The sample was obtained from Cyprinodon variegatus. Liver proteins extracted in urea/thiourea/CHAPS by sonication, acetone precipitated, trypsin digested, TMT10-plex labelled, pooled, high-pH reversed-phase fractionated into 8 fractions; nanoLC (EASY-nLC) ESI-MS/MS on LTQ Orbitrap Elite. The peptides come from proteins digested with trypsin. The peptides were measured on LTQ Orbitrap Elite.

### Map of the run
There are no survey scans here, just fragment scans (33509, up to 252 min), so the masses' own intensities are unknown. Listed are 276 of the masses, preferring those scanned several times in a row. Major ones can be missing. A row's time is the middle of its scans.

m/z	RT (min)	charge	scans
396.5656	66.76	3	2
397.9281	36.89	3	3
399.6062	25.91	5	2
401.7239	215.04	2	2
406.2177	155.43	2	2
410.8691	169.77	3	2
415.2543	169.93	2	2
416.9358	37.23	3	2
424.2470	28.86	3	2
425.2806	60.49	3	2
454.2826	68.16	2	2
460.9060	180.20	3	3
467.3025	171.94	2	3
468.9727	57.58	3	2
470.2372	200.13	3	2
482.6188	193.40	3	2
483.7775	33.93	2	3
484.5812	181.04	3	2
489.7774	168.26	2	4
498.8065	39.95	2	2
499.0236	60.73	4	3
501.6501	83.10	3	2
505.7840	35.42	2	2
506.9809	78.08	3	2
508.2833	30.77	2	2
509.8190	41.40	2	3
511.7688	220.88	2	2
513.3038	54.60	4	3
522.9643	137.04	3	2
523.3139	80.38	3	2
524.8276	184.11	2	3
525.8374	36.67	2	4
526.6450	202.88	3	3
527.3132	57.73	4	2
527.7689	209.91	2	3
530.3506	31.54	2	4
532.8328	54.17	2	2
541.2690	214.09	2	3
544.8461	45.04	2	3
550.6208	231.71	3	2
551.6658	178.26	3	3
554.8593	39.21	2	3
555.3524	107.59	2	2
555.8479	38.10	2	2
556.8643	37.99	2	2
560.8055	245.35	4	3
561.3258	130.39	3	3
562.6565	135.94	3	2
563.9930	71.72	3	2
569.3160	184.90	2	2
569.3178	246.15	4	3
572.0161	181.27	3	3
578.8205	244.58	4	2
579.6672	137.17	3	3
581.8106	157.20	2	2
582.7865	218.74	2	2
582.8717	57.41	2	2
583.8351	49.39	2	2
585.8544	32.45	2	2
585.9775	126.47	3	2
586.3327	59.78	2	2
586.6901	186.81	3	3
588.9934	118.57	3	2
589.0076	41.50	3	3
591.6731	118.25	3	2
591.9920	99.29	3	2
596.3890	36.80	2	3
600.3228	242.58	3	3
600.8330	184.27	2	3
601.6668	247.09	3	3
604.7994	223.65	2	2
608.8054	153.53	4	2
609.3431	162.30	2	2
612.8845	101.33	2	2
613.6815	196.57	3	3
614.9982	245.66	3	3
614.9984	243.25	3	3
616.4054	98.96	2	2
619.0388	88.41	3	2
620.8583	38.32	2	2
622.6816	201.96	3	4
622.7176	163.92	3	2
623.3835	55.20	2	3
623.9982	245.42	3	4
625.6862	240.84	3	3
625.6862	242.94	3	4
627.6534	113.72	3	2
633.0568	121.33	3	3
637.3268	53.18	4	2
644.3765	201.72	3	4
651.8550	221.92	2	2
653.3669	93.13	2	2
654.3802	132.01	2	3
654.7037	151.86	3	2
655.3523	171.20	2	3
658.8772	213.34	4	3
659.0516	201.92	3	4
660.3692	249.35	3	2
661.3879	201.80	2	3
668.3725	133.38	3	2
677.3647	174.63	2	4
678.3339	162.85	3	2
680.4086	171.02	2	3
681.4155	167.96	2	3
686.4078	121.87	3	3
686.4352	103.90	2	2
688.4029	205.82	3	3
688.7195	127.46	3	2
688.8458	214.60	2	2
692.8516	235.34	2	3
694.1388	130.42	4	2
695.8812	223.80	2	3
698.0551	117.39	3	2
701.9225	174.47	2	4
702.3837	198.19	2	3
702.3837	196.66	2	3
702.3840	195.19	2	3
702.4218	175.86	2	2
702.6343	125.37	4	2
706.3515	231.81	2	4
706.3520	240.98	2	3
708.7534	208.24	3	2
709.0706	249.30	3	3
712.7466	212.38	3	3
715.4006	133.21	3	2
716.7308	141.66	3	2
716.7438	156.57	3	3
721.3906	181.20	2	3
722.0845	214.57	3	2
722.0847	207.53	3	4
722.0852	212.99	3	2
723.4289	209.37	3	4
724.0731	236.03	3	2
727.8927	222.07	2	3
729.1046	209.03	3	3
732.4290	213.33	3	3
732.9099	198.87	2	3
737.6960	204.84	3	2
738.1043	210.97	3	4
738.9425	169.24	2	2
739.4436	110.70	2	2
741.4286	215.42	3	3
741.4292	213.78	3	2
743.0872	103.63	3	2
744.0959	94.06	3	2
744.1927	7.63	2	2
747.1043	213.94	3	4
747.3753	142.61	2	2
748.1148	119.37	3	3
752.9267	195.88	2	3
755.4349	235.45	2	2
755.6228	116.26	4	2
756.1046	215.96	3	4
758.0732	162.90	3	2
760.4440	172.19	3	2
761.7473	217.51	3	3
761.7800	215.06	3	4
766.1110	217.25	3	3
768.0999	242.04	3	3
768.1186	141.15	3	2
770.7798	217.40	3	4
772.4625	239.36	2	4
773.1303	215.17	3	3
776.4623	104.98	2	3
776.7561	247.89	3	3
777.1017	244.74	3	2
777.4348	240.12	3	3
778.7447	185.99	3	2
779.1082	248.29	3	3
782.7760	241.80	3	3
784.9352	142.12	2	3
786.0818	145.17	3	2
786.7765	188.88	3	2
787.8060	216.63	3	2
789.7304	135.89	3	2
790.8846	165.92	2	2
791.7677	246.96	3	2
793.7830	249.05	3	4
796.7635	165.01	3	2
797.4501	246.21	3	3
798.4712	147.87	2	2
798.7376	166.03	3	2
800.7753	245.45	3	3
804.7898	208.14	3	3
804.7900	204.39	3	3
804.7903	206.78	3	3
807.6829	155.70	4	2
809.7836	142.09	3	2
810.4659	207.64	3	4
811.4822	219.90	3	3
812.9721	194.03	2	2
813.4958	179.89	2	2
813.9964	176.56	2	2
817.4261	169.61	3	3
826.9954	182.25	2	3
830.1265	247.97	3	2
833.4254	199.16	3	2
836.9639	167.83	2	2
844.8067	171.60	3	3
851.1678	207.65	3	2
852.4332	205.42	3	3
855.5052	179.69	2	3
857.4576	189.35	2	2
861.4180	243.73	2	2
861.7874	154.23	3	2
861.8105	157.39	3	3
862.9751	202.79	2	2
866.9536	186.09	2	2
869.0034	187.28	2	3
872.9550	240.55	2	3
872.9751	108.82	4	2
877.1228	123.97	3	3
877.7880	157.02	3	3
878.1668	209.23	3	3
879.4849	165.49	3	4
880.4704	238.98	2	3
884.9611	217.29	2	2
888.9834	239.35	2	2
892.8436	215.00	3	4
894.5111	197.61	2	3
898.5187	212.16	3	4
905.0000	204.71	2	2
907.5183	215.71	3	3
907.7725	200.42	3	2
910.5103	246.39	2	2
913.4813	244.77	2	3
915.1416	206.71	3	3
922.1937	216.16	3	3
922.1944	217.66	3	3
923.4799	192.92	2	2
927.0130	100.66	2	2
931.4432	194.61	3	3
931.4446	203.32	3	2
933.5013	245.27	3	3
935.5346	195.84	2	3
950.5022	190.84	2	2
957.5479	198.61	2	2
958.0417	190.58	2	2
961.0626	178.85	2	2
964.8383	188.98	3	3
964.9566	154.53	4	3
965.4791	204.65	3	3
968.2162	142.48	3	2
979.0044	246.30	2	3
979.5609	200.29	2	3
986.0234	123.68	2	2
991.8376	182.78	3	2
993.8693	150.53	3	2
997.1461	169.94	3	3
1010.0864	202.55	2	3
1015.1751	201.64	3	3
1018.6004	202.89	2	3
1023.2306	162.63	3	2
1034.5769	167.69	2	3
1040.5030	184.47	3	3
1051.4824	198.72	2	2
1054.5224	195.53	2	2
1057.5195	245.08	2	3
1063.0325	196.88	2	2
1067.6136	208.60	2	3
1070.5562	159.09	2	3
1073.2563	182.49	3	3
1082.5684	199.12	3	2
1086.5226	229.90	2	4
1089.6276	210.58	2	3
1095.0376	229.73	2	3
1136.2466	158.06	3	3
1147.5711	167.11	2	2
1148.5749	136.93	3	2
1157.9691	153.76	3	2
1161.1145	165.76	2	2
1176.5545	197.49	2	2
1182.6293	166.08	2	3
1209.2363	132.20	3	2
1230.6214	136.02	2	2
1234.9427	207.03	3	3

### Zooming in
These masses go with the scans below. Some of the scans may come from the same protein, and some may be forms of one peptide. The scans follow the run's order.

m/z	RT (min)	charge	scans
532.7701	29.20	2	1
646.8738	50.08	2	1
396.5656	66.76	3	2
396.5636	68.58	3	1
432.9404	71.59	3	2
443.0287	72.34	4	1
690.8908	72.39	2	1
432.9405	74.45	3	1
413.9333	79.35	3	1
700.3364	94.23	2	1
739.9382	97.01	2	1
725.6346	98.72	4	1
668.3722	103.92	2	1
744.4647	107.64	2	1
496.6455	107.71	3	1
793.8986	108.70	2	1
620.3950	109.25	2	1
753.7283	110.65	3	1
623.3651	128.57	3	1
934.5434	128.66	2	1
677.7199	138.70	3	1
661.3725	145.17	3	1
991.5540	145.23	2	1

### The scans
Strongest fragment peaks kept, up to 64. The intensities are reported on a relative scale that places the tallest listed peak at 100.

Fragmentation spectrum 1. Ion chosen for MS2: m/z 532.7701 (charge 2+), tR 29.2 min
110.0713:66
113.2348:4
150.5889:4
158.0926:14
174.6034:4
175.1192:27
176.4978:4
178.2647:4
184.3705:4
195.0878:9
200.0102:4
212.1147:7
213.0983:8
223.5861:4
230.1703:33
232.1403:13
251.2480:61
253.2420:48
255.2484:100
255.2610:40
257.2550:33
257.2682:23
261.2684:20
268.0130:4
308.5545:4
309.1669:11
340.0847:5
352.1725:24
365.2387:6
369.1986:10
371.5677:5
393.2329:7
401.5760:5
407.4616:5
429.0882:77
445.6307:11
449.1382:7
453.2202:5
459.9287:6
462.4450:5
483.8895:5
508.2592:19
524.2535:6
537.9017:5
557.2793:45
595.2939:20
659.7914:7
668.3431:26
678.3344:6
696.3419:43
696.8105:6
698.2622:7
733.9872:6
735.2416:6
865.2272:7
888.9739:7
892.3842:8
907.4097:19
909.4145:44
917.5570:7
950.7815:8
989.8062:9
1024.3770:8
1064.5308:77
Annotation:
110.0713: Imm-H
158.0926: y1-NH3
175.1192: y1
230.1703: intact tag
232.1403: y2
352.1725: y3-NH3
365.2387: a1
369.1986: y3
393.2329: b1
453.2202: y4-NH3
508.2592: b2
524.2535: precursor-NH3++
557.2793: y5
595.2939: b3
668.3431: a4
678.3344: b4-H2O
696.3419: b4
1064.5308: precursor
Potential peptides:
#1 [+229.1629]-YDSTHGR, near certain, 99%

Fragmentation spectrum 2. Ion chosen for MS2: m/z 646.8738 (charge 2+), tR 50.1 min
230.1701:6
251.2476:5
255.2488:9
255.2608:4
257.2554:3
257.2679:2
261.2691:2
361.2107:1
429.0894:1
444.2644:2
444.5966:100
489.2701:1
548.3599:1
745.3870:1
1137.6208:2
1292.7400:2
Annotation:
230.1701: intact tag
361.2107: b1
489.2701: b2
548.3599: y3
745.3870: b4
1292.7400: precursor
Potential peptides:
#1 [+229.1629]-MQQQATK[+229.1629], very likely, 90%

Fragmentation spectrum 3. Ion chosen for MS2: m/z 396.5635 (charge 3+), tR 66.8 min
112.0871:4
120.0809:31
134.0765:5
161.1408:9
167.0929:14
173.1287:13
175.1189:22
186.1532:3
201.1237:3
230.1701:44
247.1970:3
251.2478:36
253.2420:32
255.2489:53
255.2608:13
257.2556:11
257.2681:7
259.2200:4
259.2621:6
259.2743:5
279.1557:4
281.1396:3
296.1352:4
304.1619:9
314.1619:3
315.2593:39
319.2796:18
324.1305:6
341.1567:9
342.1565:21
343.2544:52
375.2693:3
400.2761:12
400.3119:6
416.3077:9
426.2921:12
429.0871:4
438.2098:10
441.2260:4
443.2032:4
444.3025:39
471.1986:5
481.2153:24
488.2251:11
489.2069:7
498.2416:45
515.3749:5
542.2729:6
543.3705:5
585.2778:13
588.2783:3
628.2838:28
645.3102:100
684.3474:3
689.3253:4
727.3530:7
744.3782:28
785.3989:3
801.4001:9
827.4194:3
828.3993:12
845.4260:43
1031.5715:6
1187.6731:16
Annotation:
112.0871: Imm-R-NH3
120.0809: Imm-F
173.1287: int TV-CO
175.1189: y1
201.1237: int TV
230.1701: intact tag
296.1352: int H[+57.0215]E-CO
304.1619: y2
314.1619: int FH[+57.0215]-CO
315.2593: a1
324.1305: int H[+57.0215]E
342.1565: int FH[+57.0215]
343.2544: b1
416.3077: a2
426.2921: b2-H2O
441.2260: int VFH[+57.0215]
444.3025: b2
471.1986: int FH[+57.0215]E
481.2153: y3-NH3
498.2416: y3
515.3749: a3
542.2729: int TVFH[+57.0215]
543.3705: b3
628.2838: y4-NH3
645.3102: y4
727.3530: y5-NH3
744.3782: y5
827.4194: y6-H2O
828.3993: y6-NH3
845.4260: y6
1187.6731: precursor
Potential peptides:
#1 [+229.1629]-ITVFH[+57.0215]ER, likely, 75%

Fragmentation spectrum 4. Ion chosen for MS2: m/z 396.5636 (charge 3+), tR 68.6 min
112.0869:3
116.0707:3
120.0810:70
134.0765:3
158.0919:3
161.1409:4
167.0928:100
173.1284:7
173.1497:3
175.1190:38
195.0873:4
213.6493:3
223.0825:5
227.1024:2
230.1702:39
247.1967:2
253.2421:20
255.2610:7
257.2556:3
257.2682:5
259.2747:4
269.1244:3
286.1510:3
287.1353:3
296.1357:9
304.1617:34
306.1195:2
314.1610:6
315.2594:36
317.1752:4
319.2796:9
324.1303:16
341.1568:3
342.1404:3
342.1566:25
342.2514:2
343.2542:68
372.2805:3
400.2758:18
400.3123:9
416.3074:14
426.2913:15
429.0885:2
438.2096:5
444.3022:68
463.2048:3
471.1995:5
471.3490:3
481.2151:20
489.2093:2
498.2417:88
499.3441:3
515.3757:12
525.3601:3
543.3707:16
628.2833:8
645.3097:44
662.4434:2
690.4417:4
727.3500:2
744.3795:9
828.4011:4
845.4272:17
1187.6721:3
Annotation:
112.0869: Imm-R-NH3
120.0810: Imm-F
158.0919: y1-NH3
175.1190: y1
230.1702: intact tag
286.1510: y2-H2O
287.1353: y2-NH3
296.1357: int H[+57.0215]E-CO
304.1617: y2
306.1195: int H[+57.0215]E-H2O
314.1610: int FH[+57.0215]-CO
315.2594: a1
324.1303: int H[+57.0215]E
342.1566: int FH[+57.0215]
343.2542: b1
416.3074: a2
426.2913: b2-H2O
444.3022: b2
471.1995: int FH[+57.0215]E
481.2151: y3-NH3
498.2417: y3
515.3757: a3
525.3601: b3-H2O
543.3707: b3
628.2833: y4-NH3
645.3097: y4
662.4434: a4
690.4417: b4
727.3500: y5-NH3
744.3795: y5
828.4011: y6-NH3
845.4272: y6
1187.6721: precursor
Potential peptides:
#1 [+229.1629]-ITVFH[+57.0215]ER, likely, 75%

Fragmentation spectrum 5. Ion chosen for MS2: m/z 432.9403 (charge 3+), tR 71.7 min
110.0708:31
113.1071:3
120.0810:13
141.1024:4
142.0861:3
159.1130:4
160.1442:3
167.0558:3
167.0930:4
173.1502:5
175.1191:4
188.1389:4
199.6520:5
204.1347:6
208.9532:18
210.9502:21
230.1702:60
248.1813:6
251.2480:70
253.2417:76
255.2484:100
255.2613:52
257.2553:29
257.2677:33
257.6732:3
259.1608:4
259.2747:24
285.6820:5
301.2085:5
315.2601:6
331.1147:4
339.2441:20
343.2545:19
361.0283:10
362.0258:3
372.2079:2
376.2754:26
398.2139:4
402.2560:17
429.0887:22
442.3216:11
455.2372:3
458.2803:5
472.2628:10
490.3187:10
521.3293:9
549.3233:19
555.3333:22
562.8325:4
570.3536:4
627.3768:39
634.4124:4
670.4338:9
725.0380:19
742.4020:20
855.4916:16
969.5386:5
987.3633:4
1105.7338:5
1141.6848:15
Annotation:
110.0708: Imm-H
230.1702: intact tag
285.6820: y2++
315.2601: a1
343.2545: b1
376.2754: y1
442.3216: b2
570.3536: y2
627.3768: y3
670.4338: b4
742.4020: y4
855.4916: y5
Potential peptides:
#1 [+229.1629]-LVIDGH[+57.0215]K[+229.1629], very likely, 90%

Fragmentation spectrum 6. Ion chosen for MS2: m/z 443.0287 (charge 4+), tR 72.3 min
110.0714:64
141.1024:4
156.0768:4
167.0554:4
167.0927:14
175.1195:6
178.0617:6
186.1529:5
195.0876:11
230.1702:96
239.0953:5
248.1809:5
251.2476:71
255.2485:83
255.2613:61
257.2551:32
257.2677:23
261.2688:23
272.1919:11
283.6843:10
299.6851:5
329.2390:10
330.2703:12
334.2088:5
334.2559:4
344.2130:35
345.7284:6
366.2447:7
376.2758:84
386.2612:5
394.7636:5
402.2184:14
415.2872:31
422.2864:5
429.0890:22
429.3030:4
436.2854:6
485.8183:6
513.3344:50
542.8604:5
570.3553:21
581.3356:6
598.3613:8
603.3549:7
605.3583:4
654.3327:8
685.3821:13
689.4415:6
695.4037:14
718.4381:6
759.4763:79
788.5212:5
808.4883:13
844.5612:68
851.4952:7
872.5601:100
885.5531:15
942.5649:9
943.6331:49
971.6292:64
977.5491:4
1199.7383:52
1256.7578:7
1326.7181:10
Annotation:
110.0714: Imm-H
230.1702: intact tag
376.2758: y1
402.2184: b2
513.3344: y2
542.8604: b6++
570.3553: y3
685.3821: y4
759.4763: b3
844.5612: a4
872.5601: b4
943.6331: a5
971.6292: b5
1199.7383: b7
1256.7578: b8
Potential peptides:
#1 [+229.1629]-GDK[+229.1629]LVIDGHK[+229.1629], near certain, 99%

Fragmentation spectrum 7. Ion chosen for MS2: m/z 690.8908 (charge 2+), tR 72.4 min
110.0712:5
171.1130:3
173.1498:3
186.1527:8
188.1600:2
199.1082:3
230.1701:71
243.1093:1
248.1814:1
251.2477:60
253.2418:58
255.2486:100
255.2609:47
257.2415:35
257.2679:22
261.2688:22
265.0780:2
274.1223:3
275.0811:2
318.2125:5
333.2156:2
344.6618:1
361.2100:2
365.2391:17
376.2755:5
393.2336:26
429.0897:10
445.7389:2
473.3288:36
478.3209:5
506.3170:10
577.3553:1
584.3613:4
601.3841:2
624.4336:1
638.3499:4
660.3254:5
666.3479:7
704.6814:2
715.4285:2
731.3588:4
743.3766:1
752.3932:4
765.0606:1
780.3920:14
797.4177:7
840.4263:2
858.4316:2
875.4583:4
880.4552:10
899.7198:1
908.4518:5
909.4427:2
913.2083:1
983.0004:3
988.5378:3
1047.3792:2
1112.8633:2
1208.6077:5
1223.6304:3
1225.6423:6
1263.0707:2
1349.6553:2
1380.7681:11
Annotation:
230.1701: intact tag
365.2391: a1
376.2755: y1
393.2336: b1
473.3288: y2
478.3209: a2
506.3170: b2
584.3613: y3-NH3
601.3841: y3
638.3499: a3
666.3479: b3
715.4285: y4
752.3932: a4
780.3920: b4
858.4316: y5-NH3
875.4583: y5
880.4552: a5
908.4518: b5
988.5378: y6
1380.7681: precursor
Potential peptides:
#1 [+229.1629]-YLC[+57.0215]NQPK[+229.1629], near certain, 99%

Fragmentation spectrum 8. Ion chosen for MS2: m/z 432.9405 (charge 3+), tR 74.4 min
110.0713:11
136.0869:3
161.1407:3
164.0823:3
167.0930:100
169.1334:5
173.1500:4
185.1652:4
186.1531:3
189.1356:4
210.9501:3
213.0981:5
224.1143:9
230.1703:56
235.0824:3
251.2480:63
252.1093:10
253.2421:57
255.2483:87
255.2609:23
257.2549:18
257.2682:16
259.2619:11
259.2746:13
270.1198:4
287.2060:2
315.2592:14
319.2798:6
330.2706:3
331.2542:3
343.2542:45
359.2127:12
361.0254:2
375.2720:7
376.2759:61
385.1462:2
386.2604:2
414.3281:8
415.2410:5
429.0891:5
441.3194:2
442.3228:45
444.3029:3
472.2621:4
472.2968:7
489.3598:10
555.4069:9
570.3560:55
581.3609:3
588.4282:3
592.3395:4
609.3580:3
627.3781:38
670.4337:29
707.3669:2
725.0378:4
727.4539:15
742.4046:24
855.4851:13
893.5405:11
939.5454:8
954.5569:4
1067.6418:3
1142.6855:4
The same precursor as scan 5, but 3 min later. Recurring here: that scan's b1, b2, b4, y1, y2, y3, y4 and y5.
Annotation:
110.0713: Imm-H
230.1703: intact tag
315.2592: a1
343.2542: b1
376.2759: y1
414.3281: a2
442.3228: b2
555.4069: b3
570.3560: y2
627.3781: y3
670.4337: b4
727.4539: b5
742.4046: y4
855.4851: y5
954.5569: y6
Potential peptides:
#1 [+229.1629]-LVIDGH[+57.0215]K[+229.1629], very likely, 90%

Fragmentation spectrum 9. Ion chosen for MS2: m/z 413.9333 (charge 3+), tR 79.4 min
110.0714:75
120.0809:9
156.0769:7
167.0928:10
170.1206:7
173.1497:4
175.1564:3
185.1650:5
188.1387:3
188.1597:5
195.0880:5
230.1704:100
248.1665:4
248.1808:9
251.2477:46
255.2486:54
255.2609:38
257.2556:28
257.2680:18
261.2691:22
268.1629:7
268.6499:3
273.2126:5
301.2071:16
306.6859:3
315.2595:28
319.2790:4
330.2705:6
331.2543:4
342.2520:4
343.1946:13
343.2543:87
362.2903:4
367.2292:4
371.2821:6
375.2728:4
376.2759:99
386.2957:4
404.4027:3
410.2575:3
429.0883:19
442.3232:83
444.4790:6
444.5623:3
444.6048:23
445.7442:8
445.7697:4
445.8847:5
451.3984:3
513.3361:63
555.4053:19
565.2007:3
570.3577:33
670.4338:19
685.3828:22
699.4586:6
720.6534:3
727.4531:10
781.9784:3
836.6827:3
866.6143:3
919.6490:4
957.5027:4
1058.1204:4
Compared with scan 5, the neutral mass is about 57.02 Da lighter. Recurring here: that scan's b1, b2, b4 and y1. Shifted by that mass: that scan's y2 to 513.3361, y3 to 570.3577, y4 to 685.3828.
Annotation:
110.0714: Imm-H
167.0928: int GH-CO
195.0880: int GH
230.1704: intact tag
315.2595: a1
343.1946: y4++
343.2543: b1
376.2759: y1
442.3232: b2
513.3361: y2
555.4053: b3
570.3577: y3
670.4338: b4
685.3828: y4
699.4586: a5
727.4531: b5
Potential peptides:
#1 [+229.1629]-LVIDGHK[+229.1629], near certain, 98%

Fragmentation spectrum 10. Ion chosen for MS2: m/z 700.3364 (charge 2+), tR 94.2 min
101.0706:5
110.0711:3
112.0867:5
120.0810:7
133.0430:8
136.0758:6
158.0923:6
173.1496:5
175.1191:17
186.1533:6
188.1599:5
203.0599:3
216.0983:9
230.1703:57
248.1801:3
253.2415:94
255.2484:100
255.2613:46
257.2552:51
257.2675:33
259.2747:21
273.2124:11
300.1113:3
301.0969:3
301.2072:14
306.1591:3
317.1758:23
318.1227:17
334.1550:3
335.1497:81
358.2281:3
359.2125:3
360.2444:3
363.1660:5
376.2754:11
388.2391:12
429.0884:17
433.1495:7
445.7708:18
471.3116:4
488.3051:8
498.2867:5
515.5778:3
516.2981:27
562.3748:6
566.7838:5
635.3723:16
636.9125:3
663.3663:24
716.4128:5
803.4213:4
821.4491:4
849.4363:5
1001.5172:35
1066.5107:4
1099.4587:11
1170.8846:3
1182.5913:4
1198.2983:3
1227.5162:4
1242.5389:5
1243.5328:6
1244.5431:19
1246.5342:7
Annotation:
101.0706: Imm-Q
112.0867: Imm-R-NH3
120.0810: Imm-F
133.0430: Imm-C(cam)
158.0923: y1-NH3
175.1191: y1
230.1703: intact tag
273.2124: a1
301.2072: b1
318.1227: y2-NH3
335.1497: y2
360.2444: a2
363.1660: int SQF
388.2391: b2
433.1495: y3-NH3
488.3051: a3
498.2867: b3-H2O
516.2981: b3
635.3723: a4
663.3663: b4
1099.4587: y8
Potential peptides:
#1 [+229.1629]-ASQFWTDC[+57.0215]R, near certain, 99%

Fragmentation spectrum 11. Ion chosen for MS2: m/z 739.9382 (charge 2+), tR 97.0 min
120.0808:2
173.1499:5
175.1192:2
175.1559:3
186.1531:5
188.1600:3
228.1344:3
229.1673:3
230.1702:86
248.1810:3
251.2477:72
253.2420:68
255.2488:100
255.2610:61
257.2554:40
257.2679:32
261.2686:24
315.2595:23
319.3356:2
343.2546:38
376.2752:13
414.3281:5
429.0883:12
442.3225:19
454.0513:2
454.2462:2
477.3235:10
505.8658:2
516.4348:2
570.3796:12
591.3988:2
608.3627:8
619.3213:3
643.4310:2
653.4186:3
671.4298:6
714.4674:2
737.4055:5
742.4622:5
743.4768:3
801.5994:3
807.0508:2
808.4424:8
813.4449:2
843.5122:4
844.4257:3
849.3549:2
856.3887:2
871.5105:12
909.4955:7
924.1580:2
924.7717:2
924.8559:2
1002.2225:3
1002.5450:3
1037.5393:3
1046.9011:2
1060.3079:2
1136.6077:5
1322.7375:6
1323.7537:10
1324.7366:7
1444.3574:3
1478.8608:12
Annotation:
230.1702: intact tag
315.2595: a1
343.2546: b1
376.2752: y1
414.3281: a2
442.3225: b2
477.3235: y2
570.3796: b3
608.3627: y3
643.4310: a4
653.4186: b4-H2O
671.4298: b4
714.4674: a5
737.4055: y4
742.4622: b5
808.4424: y5
843.5122: a6
871.5105: b6
909.4955: y6
1002.5450: b7
1037.5393: y7
1136.6077: y8
1478.8608: precursor
Potential peptides:
#1 [+229.1629]-LVQTAEMTK[+229.1629], near certain, 99%

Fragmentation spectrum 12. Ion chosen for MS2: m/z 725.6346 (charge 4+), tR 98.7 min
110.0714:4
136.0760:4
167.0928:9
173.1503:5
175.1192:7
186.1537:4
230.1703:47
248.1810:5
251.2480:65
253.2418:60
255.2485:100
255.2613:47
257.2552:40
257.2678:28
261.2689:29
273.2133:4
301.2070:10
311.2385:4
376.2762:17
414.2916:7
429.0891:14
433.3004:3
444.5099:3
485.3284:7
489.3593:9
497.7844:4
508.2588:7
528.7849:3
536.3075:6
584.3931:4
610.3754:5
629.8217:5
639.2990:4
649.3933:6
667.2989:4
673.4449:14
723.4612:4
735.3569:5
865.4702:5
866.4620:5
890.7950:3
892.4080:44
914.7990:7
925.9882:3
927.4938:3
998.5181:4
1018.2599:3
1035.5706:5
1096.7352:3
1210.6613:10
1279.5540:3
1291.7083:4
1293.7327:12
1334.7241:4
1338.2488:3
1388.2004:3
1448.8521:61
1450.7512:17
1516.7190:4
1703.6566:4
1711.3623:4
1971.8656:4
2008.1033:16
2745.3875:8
Annotation:
136.0760: Imm-Y
175.1192: y1
230.1703: intact tag
508.2588: b2
639.2990: b3
667.2989: y5
866.4620: b16+++
892.4080: y7
1210.6613: b6
2008.1033: b11
Potential peptides:
#1 [+229.1629]-YDMVK[+229.1629]DEPVK[+229.1629]DPQGFC[+57.0215]QR, very likely, 90%

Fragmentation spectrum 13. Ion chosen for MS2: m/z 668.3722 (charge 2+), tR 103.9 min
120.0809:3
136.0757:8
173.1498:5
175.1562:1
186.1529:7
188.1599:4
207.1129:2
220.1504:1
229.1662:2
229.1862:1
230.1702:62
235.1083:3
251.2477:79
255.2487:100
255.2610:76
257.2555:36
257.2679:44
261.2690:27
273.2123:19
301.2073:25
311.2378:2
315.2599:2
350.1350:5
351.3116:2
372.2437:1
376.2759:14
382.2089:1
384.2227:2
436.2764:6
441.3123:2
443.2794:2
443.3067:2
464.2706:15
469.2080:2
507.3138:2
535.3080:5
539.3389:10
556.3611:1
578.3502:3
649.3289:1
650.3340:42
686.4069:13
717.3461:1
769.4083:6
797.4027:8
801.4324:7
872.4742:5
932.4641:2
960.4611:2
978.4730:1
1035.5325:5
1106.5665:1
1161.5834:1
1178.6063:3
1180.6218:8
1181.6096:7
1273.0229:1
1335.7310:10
Annotation:
120.0809: Imm-F
136.0757: Imm-Y
230.1702: intact tag
273.2123: a1
301.2073: b1
350.1350: int YAD
376.2759: y1
436.2764: a2
464.2706: b2
507.3138: a3
535.3080: b3
539.3389: y2
650.3340: b4
686.4069: y3
769.4083: a5
797.4027: b5
801.4324: y4
872.4742: y5
960.4611: b6
1035.5325: y6
1335.7310: precursor
Potential peptides:
#1 [+229.1629]-AYADFYK[+229.1629], near certain, 99%

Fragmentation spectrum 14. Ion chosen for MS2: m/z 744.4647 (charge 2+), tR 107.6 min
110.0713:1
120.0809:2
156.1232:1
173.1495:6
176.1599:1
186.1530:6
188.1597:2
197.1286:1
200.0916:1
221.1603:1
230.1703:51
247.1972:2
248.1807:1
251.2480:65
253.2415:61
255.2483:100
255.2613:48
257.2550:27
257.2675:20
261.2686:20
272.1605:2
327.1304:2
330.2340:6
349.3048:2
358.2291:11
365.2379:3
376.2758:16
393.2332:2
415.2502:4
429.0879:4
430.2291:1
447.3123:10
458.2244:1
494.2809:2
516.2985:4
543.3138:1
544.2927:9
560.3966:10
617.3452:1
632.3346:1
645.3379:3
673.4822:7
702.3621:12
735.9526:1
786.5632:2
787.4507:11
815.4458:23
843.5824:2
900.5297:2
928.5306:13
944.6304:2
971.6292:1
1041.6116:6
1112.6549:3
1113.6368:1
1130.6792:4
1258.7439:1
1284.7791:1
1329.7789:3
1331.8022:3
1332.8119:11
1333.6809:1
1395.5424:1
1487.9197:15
Annotation:
230.1703: intact tag
272.1605: int TGL
330.2340: a1
358.2291: b1
376.2758: y1
415.2502: b2
447.3123: y2
516.2985: a3
544.2927: b3
560.3966: y3
617.3452: a4
645.3379: b4
673.4822: y4
702.3621: b5
735.9526: precursor-NH3++
786.5632: y5
787.4507: a6
815.4458: b6
843.5824: y6
900.5297: a7
928.5306: b7
944.6304: y7
1041.6116: b8
1112.6549: b9
1487.9197: precursor
Potential peptides:
#1 [+229.1629]-QGETGLLLAK[+229.1629], near certain, 99%

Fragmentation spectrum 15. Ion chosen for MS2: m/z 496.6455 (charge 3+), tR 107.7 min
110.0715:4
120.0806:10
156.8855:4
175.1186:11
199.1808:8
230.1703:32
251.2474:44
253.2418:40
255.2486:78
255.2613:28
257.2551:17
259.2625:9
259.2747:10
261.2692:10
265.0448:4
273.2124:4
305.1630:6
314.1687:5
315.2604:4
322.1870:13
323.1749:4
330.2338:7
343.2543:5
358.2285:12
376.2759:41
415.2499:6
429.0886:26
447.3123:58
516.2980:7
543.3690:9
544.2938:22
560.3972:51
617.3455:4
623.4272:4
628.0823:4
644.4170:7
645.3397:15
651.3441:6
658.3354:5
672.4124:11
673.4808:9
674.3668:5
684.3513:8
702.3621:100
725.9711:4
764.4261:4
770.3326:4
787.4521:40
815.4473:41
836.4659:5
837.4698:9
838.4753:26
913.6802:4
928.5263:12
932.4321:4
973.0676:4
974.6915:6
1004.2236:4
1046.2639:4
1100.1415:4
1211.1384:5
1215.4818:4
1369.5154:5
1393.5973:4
The same neutral mass as scan 14, at another charge and at about the same time. Recurring here: that scan's b4, b5, b6, b7, y1, y2, y3 and y4.
Annotation:
230.1703: intact tag
330.2338: a1
358.2285: b1
376.2759: y1
415.2499: b2
447.3123: y2
516.2980: a3
543.3690: y3-NH3
544.2938: b3
560.3972: y3
617.3455: a4
645.3397: b4
673.4808: y4
674.3668: a5
684.3513: b5-H2O
702.3621: b5
787.4521: a6
815.4473: b6
928.5263: b7
Potential peptides:
#1 [+229.1629]-QGETGLLLAK[+229.1629], near certain, 99%

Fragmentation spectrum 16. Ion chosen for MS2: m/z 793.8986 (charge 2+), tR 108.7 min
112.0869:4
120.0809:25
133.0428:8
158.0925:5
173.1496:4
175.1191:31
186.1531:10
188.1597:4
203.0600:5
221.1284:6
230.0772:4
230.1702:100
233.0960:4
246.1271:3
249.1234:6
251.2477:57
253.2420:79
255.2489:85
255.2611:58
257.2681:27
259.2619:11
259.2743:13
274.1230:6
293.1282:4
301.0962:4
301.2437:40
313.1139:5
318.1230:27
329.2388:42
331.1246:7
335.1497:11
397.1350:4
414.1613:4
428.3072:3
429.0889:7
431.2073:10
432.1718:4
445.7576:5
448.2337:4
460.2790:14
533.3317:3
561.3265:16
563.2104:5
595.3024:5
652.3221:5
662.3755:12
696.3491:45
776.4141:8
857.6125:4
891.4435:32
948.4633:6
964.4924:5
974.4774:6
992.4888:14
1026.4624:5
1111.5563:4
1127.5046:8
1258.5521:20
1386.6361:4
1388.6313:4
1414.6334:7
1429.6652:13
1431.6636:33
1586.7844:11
Annotation:
112.0869: Imm-R-NH3
120.0809: Imm-F
133.0428: Imm-C(cam)
158.0925: y1-NH3
175.1191: y1
230.1702: intact tag
301.2437: a1
313.1139: int TND-H2O
318.1230: y2-NH3
329.2388: b1
331.1246: int TND
335.1497: y2
431.2073: y3-NH3
432.1718: int TTND
448.2337: y3
460.2790: b2
533.3317: a3
561.3265: b3
595.3024: y4
662.3755: b4
696.3491: y5
776.4141: b5
891.4435: b6
964.4924: a7
974.4774: b7-H2O
992.4888: b7
1026.4624: y8
1127.5046: y9
1258.5521: y10
1586.7844: precursor
Potential peptides:
#1 [+229.1629]-VMTTNDTFLC[+57.0215]R, near certain, 99%

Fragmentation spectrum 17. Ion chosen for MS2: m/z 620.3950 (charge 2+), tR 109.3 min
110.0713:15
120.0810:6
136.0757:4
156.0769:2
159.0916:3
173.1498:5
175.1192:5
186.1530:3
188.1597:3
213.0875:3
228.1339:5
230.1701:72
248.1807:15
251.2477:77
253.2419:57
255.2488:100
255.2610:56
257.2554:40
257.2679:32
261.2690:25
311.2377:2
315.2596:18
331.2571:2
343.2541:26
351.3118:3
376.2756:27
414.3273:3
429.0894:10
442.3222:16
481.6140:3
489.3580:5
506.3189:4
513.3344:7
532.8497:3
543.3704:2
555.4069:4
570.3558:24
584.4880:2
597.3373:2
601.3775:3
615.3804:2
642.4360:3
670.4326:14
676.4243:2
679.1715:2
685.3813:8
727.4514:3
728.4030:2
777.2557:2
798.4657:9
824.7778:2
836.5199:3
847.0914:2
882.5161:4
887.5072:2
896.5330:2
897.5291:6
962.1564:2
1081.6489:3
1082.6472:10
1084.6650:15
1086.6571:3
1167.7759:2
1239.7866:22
Same neutral mass as scan 9, at another charge, but 30 min later. Shared peaks include scan 9's b2, b3, b4, b5, y1, y2, y3 and y4.
Annotation:
110.0713: Imm-H
230.1701: intact tag
315.2596: a1
343.2541: b1
376.2756: y1
414.3273: a2
442.3222: b2
513.3344: y2
555.4069: b3
570.3558: y3
642.4360: a4
670.4326: b4
685.3813: y4
727.4514: b5
798.4657: y5
897.5291: y6
1239.7866: precursor
Potential peptides:
#1 [+229.1629]-LVIDGHK[+229.1629], near certain, 99%

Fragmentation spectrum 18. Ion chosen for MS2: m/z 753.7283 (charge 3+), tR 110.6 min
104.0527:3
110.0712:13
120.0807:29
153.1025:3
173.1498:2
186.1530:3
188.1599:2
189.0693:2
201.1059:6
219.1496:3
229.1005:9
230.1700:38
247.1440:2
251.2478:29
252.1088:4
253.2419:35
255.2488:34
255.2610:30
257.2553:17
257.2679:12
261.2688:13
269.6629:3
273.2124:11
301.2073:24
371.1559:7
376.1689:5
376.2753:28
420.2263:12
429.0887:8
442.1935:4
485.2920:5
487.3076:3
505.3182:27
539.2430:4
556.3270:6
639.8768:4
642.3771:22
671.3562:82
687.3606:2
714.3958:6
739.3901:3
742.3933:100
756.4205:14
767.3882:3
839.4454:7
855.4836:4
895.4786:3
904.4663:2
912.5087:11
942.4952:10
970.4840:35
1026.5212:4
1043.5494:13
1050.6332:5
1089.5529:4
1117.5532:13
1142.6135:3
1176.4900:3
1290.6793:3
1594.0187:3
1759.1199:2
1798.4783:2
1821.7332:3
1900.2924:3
Annotation:
104.0527: Imm-M
110.0712: Imm-H
120.0807: Imm-F
189.0693: int MG
201.1059: int PM-CO
219.1496: int FV-CO
229.1005: int PM
230.1700: intact tag
247.1440: int FV
252.1088: int NH
273.2124: a1
301.2073: b1
371.1559: int PSAD
376.1689: int PMF
376.2753: y1
442.1935: int PSADA
485.2920: b3
487.3076: y2-H2O
505.3182: y2
539.2430: int PSADAP
556.3270: b4
642.3771: y3
671.3562: b5
714.3958: a6
739.3901: y4-NH3
742.3933: b6
756.4205: y4
839.4454: b7
855.4836: y5
895.4786: y6-NH3
912.5087: y6
942.4952: a8
970.4840: b8
1026.5212: y7-NH3
1043.5494: y7
1089.5529: a9
1117.5532: b9
1142.6135: y8
Potential peptides:
#1 [+229.1629]-APSADAPMFVMGVNHEK[+229.1629], near certain, 99%

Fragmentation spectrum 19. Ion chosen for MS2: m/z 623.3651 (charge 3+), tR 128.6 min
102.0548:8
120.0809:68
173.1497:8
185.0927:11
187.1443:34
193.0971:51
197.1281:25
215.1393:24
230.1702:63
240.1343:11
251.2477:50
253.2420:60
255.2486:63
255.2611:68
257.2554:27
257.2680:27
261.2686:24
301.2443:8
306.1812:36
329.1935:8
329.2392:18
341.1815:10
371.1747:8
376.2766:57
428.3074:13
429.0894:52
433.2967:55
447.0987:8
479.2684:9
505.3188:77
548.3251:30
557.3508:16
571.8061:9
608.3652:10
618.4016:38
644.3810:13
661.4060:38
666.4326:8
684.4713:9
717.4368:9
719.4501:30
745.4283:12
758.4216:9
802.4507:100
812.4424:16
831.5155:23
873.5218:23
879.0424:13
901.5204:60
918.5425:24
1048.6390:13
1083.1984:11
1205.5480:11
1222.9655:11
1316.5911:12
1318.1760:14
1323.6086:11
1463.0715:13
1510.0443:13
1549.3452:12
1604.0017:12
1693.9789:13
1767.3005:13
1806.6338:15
Annotation:
102.0548: Imm-E
120.0809: Imm-F
230.1702: intact tag
301.2443: a1
329.2392: b1
376.2766: y1
428.3074: b2
505.3188: y2
557.3508: b3
618.4016: y3
644.3810: b4
717.4368: a5
719.4501: y4
745.4283: b5
802.4507: b6
873.5218: a7
901.5204: b7
Potential peptides:
#1 [+229.1629]-VVESTGVFTTIEK[+229.1629], near certain, 99%

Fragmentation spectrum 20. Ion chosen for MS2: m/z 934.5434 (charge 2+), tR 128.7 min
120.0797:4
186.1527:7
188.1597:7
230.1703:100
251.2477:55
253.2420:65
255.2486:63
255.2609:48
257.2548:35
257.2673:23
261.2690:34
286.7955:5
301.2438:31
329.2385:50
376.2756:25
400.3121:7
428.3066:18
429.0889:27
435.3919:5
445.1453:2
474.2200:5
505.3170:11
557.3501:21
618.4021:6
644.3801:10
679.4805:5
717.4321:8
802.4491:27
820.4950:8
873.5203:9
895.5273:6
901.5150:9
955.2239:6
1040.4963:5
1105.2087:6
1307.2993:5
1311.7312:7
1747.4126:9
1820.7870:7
The same neutral mass as scan 19, at another charge and at about the same time. Recurring here: scan 19's b2, b3, b4, b6, b7, y1, y2 and y3.
Annotation:
120.0797: Imm-F
230.1703: intact tag
301.2438: a1
329.2385: b1
376.2756: y1
400.3121: a2
428.3066: b2
505.3170: y2
557.3501: b3
618.4021: y3
644.3801: b4
802.4491: b6
820.4950: y5
873.5203: a7
901.5150: b7
1311.7312: y10
Potential peptides:
#1 [+229.1629]-VVESTGVFTTIEK[+229.1629], near certain, 99%

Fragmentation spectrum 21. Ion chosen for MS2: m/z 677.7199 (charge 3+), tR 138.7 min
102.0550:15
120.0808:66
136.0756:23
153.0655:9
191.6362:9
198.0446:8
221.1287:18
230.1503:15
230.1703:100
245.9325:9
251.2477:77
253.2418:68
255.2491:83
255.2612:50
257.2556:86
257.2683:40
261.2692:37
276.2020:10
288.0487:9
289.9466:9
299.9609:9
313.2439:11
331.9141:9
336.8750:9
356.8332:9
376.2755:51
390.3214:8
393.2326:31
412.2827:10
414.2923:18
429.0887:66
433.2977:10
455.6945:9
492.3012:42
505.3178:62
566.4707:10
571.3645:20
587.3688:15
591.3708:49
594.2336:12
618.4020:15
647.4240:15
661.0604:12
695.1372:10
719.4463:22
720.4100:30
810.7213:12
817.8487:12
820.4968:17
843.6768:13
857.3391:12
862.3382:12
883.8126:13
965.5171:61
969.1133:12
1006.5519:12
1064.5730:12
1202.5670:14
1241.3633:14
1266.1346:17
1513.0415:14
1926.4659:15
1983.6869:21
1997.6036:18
Against scan 19, the neutral mass is about 163.06 Da heavier. Recurring here: that scan's y1, y2, y3 and y4. Shifted by that mass: scan 19's b1 to 492.3012 (b2 here), b2 to 591.3708 (b3 here), b3 to 720.4100 (b4 here), b6 to 965.5171 (b7 here), b7 to 1064.5730 (b8 here).
Annotation:
102.0550: Imm-E
120.0808: Imm-F
136.0756: Imm-Y
230.1703: intact tag
376.2755: y1
393.2326: b1
492.3012: b2
505.3178: y2
591.3708: b3
618.4020: y3
719.4463: y4
720.4100: b4
820.4968: y5
965.5171: b7
1064.5730: b8
Potential peptides:
#1 [+229.1629]-YVVESTGVFTTIEK[+229.1629], near certain, 99%

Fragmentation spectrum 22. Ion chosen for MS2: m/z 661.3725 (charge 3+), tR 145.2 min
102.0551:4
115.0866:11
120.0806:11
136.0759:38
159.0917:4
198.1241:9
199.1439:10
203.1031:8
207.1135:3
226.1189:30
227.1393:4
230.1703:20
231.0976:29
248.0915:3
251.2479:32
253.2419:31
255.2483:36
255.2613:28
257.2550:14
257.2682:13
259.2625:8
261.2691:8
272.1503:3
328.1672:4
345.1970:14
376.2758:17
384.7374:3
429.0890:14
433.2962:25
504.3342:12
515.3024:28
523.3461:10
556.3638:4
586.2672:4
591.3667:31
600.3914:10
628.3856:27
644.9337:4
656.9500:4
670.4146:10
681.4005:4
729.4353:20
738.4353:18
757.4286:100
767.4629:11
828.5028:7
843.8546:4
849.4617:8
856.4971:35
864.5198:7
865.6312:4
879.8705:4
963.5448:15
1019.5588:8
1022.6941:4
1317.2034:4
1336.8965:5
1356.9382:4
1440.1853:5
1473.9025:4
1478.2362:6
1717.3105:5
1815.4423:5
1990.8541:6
Annotation:
102.0551: Imm-E
120.0806: Imm-F
136.0759: Imm-Y
198.1241: int PQ-CO
226.1189: int PQ
230.1703: intact tag
345.1970: b1
376.2758: y1
433.2962: y2
504.3342: y3
515.3024: b3
591.3667: y4
600.3914: a4
628.3856: b4
729.4353: a5
738.4353: y5
757.4286: b5
828.5028: a6
849.4617: y6-NH3
856.4971: b6
963.5448: y7
1019.5588: b7
Potential peptides:
#1 [+229.1629]-DLGLEVYPQFSAGK[+229.1629], near certain, 99%

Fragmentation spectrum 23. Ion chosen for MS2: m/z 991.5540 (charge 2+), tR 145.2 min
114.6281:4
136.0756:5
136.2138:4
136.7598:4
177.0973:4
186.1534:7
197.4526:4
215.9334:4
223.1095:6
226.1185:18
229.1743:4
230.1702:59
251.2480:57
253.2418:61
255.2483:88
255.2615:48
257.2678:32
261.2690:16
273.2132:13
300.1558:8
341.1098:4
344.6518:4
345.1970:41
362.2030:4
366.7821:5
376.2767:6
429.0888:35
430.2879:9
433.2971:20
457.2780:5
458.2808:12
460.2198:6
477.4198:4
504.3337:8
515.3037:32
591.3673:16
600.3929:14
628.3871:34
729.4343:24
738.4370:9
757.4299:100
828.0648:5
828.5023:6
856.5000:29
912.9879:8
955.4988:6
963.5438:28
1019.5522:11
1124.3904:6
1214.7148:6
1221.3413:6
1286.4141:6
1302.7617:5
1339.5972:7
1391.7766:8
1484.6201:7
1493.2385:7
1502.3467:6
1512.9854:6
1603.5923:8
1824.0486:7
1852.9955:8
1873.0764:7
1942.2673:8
Same neutral mass as scan 22, in a different charge state and at about the same time. Recurring here: that scan's b6, b7, y1, y2, y3, y4, y5 and y7.
Annotation:
136.0756: Imm-Y
230.1702: intact tag
300.1558: int GLE
345.1970: b1
376.2767: y1
430.2879: a2
433.2971: y2
458.2808: b2
460.2198: int PQFS
504.3337: y3
515.3037: b3
591.3673: y4
600.3929: a4
628.3871: b4
729.4343: a5
738.4370: y5
757.4299: b5
828.5023: a6
856.5000: b6
963.5438: y7
1019.5522: b7
Potential peptides:
#1 [+229.1629]-DLGLEVYPQFSAGK[+229.1629], near certain, 99%

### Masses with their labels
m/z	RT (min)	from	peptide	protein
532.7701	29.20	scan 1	[+229.1629]-YDSTHGR	Glyceraldehyde-3-phosphate dehydrogenase (A0A3Q2G876)
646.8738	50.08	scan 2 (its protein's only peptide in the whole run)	[+229.1629]-MQQQATK[+229.1629]	ATP-binding cassette sub-family F member 3 (A0A3Q2DZD0) (rests on one peptide)
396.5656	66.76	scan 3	[+229.1629]-ITVFH[+57.0215]ER (uncertain)	Glyceraldehyde-3-phosphate dehydrogenase (A0A3Q2G876), if the peptide is right
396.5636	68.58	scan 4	[+229.1629]-ITVFH[+57.0215]ER (uncertain)	Glyceraldehyde-3-phosphate dehydrogenase (A0A3Q2G876), if the peptide is right
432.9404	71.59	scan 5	[+229.1629]-LVIDGH[+57.0215]K[+229.1629]	Glyceraldehyde-3-phosphate dehydrogenase (A0A3Q2G876)
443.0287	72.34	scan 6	[+229.1629]-GDK[+229.1629]LVIDGHK[+229.1629]	Glyceraldehyde-3-phosphate dehydrogenase (A0A3Q2G876)
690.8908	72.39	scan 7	[+229.1629]-YLC[+57.0215]NQPK[+229.1629]	long-chain-fatty-acid--CoA ligase (A0A3Q2E6S1)
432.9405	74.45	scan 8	[+229.1629]-LVIDGH[+57.0215]K[+229.1629]	Glyceraldehyde-3-phosphate dehydrogenase (A0A3Q2G876)
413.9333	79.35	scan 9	[+229.1629]-LVIDGHK[+229.1629]	Glyceraldehyde-3-phosphate dehydrogenase (A0A3Q2G876)
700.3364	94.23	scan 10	[+229.1629]-ASQFWTDC[+57.0215]R	long-chain-fatty-acid--CoA ligase (A0A3Q2E6S1)
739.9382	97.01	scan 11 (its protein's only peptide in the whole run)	[+229.1629]-LVQTAEMTK[+229.1629]	Glia maturation factor (A0A3Q2D7F2) (rests on one peptide)
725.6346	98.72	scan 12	[+229.1629]-YDMVK[+229.1629]DEPVK[+229.1629]DPQGFC[+57.0215]QR	long-chain-fatty-acid--CoA ligase (A0A3Q2E6S1)
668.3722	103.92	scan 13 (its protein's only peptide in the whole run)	[+229.1629]-AYADFYK[+229.1629]	Cytochrome c oxidase subunit 6C (A0A3Q2DUV9) (rests on one peptide)
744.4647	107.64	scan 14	[+229.1629]-QGETGLLLAK[+229.1629]	long-chain-fatty-acid--CoA ligase (A0A3Q2E6S1)
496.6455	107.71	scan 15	[+229.1629]-QGETGLLLAK[+229.1629]	long-chain-fatty-acid--CoA ligase (A0A3Q2E6S1)
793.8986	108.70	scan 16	[+229.1629]-VMTTNDTFLC[+57.0215]R	Amine oxidase (A0A3Q2EA73)
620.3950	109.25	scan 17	[+229.1629]-LVIDGHK[+229.1629]	Glyceraldehyde-3-phosphate dehydrogenase (A0A3Q2G876)
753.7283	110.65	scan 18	[+229.1629]-APSADAPMFVMGVNHEK[+229.1629]	Glyceraldehyde-3-phosphate dehydrogenase (A0A3Q2G876)
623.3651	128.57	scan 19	[+229.1629]-VVESTGVFTTIEK[+229.1629]	Glyceraldehyde-3-phosphate dehydrogenase (A0A3Q2G876)
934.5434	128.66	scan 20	[+229.1629]-VVESTGVFTTIEK[+229.1629]	Glyceraldehyde-3-phosphate dehydrogenase (A0A3Q2G876)
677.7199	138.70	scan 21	[+229.1629]-YVVESTGVFTTIEK[+229.1629]	Glyceraldehyde-3-phosphate dehydrogenase (A0A3Q2G876)
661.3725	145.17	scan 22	[+229.1629]-DLGLEVYPQFSAGK[+229.1629]	Amine oxidase (A0A3Q2EA73)
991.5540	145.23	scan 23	[+229.1629]-DLGLEVYPQFSAGK[+229.1629]	Amine oxidase (A0A3Q2EA73)

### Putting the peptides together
- Scans 1, 5, 6, 8, 9, 17, 18, 19, 20 and 21: 6 peptides of Glyceraldehyde-3-phosphate dehydrogenase (A0A3Q2G876). These scans cover residues 47-53, 62-71, 92-105 and 121-137 of its 333 residues. Scans 3 and 4 may belong here too.
- Scans 7, 10, 12, 14 and 15: 4 peptides of long-chain-fatty-acid--CoA ligase (A0A3Q2E6S1). These scans cover residues 305-313, 329-335, 410-427 and 430-439 of its 631 residues.
- Scans 16, 22 and 23: 2 peptides of Amine oxidase (A0A3Q2EA73). These scans cover residues 80-93 and 257-267 of its 533 residues.